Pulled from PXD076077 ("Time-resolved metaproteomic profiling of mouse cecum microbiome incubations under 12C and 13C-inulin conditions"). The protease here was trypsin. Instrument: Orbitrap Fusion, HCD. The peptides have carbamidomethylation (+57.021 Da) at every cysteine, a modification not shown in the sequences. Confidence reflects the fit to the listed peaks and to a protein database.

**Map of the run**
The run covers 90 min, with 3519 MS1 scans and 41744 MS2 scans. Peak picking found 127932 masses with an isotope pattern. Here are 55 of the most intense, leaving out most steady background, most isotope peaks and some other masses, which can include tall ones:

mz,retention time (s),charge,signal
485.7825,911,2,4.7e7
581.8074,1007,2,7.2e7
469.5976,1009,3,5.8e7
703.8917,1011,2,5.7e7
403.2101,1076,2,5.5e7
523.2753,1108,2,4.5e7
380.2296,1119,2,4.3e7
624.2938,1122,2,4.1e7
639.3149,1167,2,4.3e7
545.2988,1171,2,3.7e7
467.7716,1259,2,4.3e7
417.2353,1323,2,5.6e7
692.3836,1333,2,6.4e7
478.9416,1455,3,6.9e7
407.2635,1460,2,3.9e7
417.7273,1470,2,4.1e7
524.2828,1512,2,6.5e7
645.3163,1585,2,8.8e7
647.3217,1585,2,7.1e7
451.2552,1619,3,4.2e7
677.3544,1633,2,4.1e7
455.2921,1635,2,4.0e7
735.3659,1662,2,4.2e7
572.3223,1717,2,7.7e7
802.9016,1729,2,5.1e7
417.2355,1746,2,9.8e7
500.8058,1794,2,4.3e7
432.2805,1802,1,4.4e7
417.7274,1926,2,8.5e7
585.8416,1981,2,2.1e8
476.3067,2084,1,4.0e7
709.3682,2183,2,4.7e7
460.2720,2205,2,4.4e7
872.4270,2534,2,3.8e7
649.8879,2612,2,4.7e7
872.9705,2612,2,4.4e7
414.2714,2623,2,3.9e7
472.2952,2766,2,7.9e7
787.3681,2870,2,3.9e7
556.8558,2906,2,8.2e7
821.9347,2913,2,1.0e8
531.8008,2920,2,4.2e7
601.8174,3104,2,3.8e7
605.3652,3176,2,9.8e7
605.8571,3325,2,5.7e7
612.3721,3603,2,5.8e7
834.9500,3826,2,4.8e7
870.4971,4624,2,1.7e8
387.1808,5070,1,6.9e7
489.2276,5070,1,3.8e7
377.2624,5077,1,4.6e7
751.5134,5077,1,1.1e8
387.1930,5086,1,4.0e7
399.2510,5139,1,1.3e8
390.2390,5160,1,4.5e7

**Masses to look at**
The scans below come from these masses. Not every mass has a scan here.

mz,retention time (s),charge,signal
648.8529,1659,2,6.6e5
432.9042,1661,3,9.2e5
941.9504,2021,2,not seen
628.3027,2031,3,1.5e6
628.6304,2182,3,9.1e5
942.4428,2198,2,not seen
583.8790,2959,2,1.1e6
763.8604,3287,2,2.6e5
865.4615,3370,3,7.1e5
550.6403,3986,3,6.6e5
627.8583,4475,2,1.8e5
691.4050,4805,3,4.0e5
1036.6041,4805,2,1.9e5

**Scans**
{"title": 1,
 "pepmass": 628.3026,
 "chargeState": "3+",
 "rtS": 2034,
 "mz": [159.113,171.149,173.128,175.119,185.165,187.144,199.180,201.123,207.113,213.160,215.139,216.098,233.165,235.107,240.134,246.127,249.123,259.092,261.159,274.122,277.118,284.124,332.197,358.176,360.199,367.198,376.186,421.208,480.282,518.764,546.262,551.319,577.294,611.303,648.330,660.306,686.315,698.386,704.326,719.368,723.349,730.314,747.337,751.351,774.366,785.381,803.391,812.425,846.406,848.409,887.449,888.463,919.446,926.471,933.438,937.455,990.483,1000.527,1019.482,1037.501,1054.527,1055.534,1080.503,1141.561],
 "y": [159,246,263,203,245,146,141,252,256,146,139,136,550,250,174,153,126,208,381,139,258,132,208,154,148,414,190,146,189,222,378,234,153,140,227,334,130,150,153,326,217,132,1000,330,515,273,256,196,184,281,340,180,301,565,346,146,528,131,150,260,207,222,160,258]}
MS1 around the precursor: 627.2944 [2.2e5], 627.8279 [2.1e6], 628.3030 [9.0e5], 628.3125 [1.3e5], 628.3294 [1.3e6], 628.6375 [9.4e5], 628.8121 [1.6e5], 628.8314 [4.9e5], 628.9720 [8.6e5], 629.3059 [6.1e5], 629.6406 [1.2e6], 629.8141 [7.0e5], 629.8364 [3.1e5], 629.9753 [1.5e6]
Fragment matches: y7 at 747.337, y5 at 546.262, y9 at 933.438, y6 at 660.306, b7-H2O at 785.381, b9 at 1037.501, b7 at 803.391, y1 at 175.119, y8 at 846.406, b2-H2O at 240.134, y10 at 1080.503, b6 at 704.326, b9-H2O at 1019.482, y3 at 360.199, b3 at 421.208, int. PDA at 284.124, y7-NH3 at 730.314, b6-H2O at 686.315
Putative peptide: EKYPDAVFSVSNGENAR
Confidence: 0.99
Looks chimeric with: LSQNNFALGYK (2+), giving b2 at 201.123, y3 at 367.198, y4 at 480.282, y5 at 551.319, y6 at 698.386, y7 at 812.425, b8 at 888.463, y8 at 926.471, y9 at 1054.527, y10 at 1141.561

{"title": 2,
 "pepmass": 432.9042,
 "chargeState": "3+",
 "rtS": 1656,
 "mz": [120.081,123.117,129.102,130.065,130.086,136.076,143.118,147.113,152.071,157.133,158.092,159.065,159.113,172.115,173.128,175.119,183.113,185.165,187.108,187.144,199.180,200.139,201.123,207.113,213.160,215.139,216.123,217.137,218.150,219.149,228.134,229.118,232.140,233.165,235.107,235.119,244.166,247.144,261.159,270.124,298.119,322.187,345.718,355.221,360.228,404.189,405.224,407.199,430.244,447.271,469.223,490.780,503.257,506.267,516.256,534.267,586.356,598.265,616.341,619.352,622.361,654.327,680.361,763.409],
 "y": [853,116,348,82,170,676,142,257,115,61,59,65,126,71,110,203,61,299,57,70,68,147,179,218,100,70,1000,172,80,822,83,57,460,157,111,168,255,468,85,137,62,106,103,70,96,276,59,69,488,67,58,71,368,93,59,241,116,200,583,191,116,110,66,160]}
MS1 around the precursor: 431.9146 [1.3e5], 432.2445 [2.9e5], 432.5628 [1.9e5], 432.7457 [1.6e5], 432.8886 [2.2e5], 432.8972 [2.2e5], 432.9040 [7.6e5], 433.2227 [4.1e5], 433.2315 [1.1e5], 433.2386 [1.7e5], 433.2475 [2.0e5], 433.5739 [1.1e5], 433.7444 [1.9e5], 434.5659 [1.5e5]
Fragment matches: F immonium at 120.081, y4-CH4SO at 534.267, y1 at 175.119, y4 at 598.265, b6 at 586.356, y2 at 322.187, y1-NH3 at 158.092, y3-CH4SO at 405.224, y3 at 469.223
Putative peptide: KTVVTGIEM[+15.9949]FR
Confidence: 0.90

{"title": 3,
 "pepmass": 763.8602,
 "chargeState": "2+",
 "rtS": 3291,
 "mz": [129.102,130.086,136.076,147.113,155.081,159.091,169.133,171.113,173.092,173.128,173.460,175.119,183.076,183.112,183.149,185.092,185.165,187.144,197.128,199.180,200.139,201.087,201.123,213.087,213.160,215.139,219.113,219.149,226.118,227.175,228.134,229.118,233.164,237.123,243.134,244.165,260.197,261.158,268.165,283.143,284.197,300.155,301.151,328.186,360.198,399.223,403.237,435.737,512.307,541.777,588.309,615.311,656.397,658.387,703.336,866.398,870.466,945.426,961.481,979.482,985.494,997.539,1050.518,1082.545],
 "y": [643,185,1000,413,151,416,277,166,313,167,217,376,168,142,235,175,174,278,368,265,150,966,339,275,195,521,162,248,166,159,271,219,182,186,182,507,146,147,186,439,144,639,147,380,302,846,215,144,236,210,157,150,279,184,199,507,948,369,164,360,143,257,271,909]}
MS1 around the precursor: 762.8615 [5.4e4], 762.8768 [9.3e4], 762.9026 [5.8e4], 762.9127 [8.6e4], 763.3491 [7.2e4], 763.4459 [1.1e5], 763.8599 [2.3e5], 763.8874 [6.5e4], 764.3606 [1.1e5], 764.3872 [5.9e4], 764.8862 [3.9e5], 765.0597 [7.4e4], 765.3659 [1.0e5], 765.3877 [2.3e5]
Fragment matches: Y immonium at 136.076, b2 at 201.087, y7 at 866.398, y1 at 175.119, y8 at 979.482, a2 at 173.092, y3 at 360.198, y9 at 1050.518, y6 at 703.336, b2-H2O at 183.076, y8-H2O at 961.481, y5 at 588.309
Putative peptide: EAEFALYDIDGQR
Confidence: 0.99

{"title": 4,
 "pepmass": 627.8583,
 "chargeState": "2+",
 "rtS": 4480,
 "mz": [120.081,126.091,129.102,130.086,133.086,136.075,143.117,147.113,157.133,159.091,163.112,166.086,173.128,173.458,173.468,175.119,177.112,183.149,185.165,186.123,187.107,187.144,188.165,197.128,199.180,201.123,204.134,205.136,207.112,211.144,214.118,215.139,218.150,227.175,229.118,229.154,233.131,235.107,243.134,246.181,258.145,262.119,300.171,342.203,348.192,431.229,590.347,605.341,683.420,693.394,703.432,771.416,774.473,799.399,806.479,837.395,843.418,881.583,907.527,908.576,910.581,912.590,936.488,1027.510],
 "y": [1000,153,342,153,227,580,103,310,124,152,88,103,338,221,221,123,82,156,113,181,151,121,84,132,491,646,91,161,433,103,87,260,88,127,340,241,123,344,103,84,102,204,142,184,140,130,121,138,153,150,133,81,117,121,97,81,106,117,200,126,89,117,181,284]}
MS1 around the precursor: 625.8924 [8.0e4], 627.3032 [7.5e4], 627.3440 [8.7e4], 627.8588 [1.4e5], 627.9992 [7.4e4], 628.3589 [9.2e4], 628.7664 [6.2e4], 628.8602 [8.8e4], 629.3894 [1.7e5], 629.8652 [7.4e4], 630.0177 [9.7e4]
Fragment matches: F immonium at 120.081, y2-NH3 at 201.123, a2 at 207.112, b2 at 235.107, y1-H2O at 129.102, y1 at 147.113, y8 at 907.527, y1-NH3 at 130.086, y6 at 693.394, b3 at 348.192, b4-H2O at 431.229, y7 at 806.479, y2 at 218.150
Putative peptide: SFITIINTFAK
Confidence: 0.99

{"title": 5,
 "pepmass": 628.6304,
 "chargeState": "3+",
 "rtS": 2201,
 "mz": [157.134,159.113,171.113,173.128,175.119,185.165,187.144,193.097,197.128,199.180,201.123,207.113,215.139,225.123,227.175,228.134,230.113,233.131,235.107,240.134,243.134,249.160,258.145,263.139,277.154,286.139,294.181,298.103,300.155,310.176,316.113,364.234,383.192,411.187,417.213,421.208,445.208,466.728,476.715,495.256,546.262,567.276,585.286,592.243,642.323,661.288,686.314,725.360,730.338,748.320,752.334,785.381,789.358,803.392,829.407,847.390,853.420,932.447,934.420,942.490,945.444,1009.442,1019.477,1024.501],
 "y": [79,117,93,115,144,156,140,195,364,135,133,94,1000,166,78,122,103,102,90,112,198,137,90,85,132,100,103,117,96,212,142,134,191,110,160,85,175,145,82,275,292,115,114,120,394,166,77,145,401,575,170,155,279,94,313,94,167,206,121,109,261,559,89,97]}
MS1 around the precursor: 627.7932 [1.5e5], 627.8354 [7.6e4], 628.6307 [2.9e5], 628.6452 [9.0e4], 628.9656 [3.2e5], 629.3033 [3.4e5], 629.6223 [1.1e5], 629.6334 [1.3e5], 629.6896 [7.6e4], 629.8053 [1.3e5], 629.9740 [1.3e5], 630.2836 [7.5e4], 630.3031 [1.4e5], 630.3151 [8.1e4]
Against scan 1, this peptide measures about 0.98 Da heavier. Recurring here: scan 1's b3, b7, y1 and y5. Shifted by that mass: that scan's y6 to 661.288, y7 to 748.320, y8 to 847.390, y9 to 934.420.
Fragment matches: y7 at 748.320, y5 at 546.262, b8-H2O at 932.447, int. PDAV at 383.192, y6 at 661.288, b7-H2O at 785.381, b8-H2O++ at 466.728, y1 at 175.119, y9 at 934.420, b2-H2O at 240.134, int. DAV at 286.139, y8 at 847.390, b7 at 803.392, b2 at 258.145, b9-H2O at 1019.477, b3 at 421.208, b6-H2O at 686.314
Putative peptide: EKYPDAVFSVSN[+0.9840]GENAR
Confidence: 0.98

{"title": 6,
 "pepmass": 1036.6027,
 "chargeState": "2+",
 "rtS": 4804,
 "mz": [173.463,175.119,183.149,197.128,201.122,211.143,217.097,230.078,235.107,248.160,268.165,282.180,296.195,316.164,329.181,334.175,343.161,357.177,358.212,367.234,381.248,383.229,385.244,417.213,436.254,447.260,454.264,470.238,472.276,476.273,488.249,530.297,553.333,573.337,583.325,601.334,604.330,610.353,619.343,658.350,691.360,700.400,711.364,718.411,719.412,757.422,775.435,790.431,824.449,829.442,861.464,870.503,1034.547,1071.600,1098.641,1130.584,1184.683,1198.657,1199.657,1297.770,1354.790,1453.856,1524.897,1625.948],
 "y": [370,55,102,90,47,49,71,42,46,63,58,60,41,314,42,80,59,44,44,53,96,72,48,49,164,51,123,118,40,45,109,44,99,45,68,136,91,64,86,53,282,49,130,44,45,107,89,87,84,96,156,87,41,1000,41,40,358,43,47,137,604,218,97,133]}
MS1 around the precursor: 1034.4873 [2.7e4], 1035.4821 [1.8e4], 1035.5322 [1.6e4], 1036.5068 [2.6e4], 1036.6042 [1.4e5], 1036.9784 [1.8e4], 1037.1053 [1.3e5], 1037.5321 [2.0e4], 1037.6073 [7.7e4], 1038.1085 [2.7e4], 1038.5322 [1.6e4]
Fragment matches: y11 at 1071.600, y14 at 1354.790, y12 at 1184.683, b3-H2O at 316.164, y7 at 691.360, y15 at 1453.856, y9 at 861.464, y13 at 1297.770, b6-H2O at 601.334, y17 at 1625.948, b8-H2O at 757.422, int. LP-CO at 183.149, y16 at 1524.897, int. GLLP at 381.248, y6 at 604.330, b8 at 775.435, b9-H2O at 870.503, y8 at 790.431, b6 at 619.343, b3 at 334.175, b2-H2O at 217.097, y2 at 248.160, int. PIA at 282.180, b4 at 447.260, b7-H2O at 700.400, int. LP at 211.143, int. VLTA at 385.244, b2 at 235.107, y4 at 476.273, int. GADI at 357.177, b5-H2O at 530.297, b7 at 718.411, int. TAVG at 329.181
Putative peptide: FSVLTAVGLLPIAVSGADITK
Confidence: 0.99

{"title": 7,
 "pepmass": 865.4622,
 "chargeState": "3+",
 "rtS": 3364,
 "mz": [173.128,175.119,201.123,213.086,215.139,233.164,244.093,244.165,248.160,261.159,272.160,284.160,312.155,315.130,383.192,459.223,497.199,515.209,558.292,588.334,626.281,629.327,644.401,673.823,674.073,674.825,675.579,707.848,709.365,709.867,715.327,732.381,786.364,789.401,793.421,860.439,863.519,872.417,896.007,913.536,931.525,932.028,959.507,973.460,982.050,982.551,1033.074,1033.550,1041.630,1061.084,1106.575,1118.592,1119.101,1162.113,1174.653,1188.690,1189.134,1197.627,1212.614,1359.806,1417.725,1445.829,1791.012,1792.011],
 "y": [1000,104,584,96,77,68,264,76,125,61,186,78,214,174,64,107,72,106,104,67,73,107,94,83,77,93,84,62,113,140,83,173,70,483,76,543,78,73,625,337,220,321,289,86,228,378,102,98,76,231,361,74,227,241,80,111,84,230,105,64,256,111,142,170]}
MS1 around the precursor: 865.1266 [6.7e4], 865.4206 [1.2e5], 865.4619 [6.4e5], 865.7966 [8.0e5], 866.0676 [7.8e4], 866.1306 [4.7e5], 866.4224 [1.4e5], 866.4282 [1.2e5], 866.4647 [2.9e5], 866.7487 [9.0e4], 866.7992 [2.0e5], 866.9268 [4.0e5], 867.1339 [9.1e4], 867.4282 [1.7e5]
Fragment matches: -
Putative peptide: none found

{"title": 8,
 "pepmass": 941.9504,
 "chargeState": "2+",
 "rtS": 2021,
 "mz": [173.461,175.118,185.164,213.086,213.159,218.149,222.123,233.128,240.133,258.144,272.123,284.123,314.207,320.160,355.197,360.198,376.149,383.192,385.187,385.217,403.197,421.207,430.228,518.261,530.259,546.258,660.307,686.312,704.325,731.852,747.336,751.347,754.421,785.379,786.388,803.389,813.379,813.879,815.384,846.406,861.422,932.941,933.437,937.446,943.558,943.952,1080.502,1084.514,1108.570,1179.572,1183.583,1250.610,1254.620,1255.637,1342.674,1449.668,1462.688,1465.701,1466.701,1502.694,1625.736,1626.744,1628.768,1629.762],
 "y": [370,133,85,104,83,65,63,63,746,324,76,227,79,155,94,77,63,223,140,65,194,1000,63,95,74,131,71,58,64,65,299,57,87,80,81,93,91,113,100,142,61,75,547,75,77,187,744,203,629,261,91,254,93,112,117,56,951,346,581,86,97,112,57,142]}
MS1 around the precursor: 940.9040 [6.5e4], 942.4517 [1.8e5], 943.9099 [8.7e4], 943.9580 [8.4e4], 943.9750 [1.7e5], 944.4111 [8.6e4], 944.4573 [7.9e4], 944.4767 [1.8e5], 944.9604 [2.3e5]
Same neutral mass as scan 1, at another charge and at about the same time. The peaks in common include scan 1's y1, y3, y5, y6, y7, y8, y9 and y10.
Fragment matches: b3 at 421.207, y14 at 1462.688, b2-H2O at 240.133, y10 at 1080.502, y9 at 933.437, b2 at 258.144, y7 at 747.336, y11 at 1179.572, y12 at 1250.610, int. PDA at 284.123, int. PDAV at 383.192, b3-H2O at 403.197, y8 at 846.406, y1 at 175.118, y5 at 546.258, y15++ isotope at 813.879, int. PD at 213.086, b4 at 518.261, b7 at 803.389, y15++ at 813.379, b7-H2O isotope at 786.388, b7-H2O at 785.379, y3 at 360.198, parent-H2O++ at 932.941, int. PDAVF at 530.259, y6 at 660.307, y14++ at 731.852, b6 at 704.325, int. YPD at 376.149, b6-H2O at 686.312
Putative peptide: EKYPDAVFSVSNGENAR
Confidence: 0.99

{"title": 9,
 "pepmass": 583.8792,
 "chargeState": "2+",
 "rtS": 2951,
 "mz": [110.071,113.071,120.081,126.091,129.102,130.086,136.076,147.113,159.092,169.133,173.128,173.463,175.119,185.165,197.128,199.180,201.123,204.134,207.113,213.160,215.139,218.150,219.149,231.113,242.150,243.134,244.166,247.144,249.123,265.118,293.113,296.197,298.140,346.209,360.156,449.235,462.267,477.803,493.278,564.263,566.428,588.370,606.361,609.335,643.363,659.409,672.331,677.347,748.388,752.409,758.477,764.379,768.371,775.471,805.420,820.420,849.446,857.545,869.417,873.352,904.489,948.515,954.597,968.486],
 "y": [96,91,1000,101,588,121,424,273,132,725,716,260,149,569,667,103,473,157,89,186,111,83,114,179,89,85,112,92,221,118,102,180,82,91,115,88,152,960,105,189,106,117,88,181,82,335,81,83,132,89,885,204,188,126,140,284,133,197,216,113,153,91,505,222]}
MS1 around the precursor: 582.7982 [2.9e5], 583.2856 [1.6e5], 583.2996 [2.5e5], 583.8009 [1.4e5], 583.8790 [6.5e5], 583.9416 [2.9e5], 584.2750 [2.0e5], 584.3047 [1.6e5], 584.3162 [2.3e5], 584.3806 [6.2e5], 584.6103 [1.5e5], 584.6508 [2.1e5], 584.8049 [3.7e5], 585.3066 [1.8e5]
Fragment matches: y10++ at 477.803, y8 at 758.477, y1-H2O at 129.102, a2 at 185.165, y10 at 954.597, y2-NH3 at 201.123, y7 at 659.409, y1 at 147.113, y9 at 857.545, b2 at 213.160, int. PVV at 296.197, y1-NH3 at 130.086, y6 at 588.370, y2 at 218.150
Putative peptide: VIPVVASVALAK
Confidence: 0.99

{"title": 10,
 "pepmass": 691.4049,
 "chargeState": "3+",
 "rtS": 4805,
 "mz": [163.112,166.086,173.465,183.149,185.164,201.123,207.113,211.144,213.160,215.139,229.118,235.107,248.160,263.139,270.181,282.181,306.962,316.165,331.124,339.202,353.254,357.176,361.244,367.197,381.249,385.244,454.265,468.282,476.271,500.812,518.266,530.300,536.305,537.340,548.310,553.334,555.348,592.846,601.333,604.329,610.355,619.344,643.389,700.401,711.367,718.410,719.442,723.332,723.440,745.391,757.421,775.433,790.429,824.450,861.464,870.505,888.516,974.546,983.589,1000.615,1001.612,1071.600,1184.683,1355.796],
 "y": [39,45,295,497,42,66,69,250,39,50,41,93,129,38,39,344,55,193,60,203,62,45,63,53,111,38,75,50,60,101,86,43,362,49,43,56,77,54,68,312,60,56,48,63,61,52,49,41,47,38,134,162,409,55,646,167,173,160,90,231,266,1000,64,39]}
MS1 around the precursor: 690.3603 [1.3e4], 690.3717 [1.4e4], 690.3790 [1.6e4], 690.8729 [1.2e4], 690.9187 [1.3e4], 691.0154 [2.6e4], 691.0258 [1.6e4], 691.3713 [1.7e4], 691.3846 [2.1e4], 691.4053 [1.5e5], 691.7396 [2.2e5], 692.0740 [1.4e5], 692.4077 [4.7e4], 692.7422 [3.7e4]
Same neutral mass as scan 6, at another charge and at about the same time. Shared peaks include scan 6's b8, y2, y4, y6, y8, y9, y11 and y12.
Fragment matches: y11 at 1071.600, y9 at 861.464, int. LP-CO at 183.149, y8 at 790.429, y11++ at 536.305, int. PIA at 282.181, y6 at 604.329, int. LP at 211.144, b3-H2O at 316.165, b9 at 888.516, b9-H2O at 870.505, b8 at 775.433, y10 at 974.546, b8-H2O at 757.421, y2 at 248.160, int. GLLP at 381.249, b2 at 235.107, b10-H2O at 983.589, a2 at 207.113, b6-H2O at 601.333, int. DI-CO at 201.123, y12 at 1184.683, b7-H2O at 700.401, y3 at 361.244, int. SGAD at 331.124, y4 at 476.271, b6 at 619.344, y12++ at 592.846, b7 at 718.410, int. PIAVS at 468.282, int. LT at 215.139, int. GADI at 357.176, b5-H2O at 530.300, b5 at 548.310, int. VL-CO at 185.164, int. DI at 229.118, int. VGL at 270.181, int. VL at 213.160, int. VLTA at 385.244
Putative peptide: FSVLTAVGLLPIAVSGADITK
Confidence: 0.99

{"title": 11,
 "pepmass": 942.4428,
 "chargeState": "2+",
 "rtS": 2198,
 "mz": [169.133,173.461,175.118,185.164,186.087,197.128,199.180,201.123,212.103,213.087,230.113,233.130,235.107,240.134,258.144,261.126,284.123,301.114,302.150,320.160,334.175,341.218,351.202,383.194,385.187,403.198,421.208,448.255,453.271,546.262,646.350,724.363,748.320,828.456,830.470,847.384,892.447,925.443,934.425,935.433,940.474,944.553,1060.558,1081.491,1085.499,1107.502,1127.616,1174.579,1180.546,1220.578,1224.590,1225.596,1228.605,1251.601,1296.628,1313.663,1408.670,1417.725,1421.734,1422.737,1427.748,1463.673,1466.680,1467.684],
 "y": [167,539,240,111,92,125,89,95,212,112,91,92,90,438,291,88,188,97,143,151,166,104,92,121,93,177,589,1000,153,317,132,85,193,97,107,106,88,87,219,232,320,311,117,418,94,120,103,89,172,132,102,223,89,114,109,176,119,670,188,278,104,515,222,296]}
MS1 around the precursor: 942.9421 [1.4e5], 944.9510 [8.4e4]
Same neutral mass as scan 5, in a different charge state and at about the same time. The peaks in common include scan 5's b2, b3, y1, y5, y7, y8 and y9.
Fragment matches: b3 at 421.208, y14 at 1463.673, b2-H2O at 240.134, y10 at 1081.491, y5 at 546.262, b2 at 258.144, y1 at 175.118, y9 isotope at 935.433, y9 at 934.425, y7 at 748.320, int. PDA at 284.123, b3-H2O at 403.198, int. VFS at 334.175, int. PDAV at 383.194, y12 at 1251.601, y8 at 847.384, int. GEN at 301.114
Putative peptide: EKYPDAVFSVSN[+0.9840]GENAR
Confidence: 0.95

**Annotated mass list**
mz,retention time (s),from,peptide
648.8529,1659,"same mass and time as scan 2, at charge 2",KTVVTGIEM[+15.9949]FR
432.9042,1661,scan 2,KTVVTGIEM[+15.9949]FR
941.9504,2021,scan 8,EKYPDAVFSVSNGENAR
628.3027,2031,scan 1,EKYPDAVFSVSNGENAR
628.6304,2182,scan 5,EKYPDAVFSVSN[+0.9840]GENAR
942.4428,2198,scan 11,EKYPDAVFSVSN[+0.9840]GENAR
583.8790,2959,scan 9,VIPVVASVALAK
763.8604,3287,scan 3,EAEFALYDIDGQR
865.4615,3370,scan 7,unknown
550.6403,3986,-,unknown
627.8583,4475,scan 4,SFITIINTFAK
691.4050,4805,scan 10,FSVLTAVGLLPIAVSGADITK
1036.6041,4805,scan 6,FSVLTAVGLLPIAVSGADITK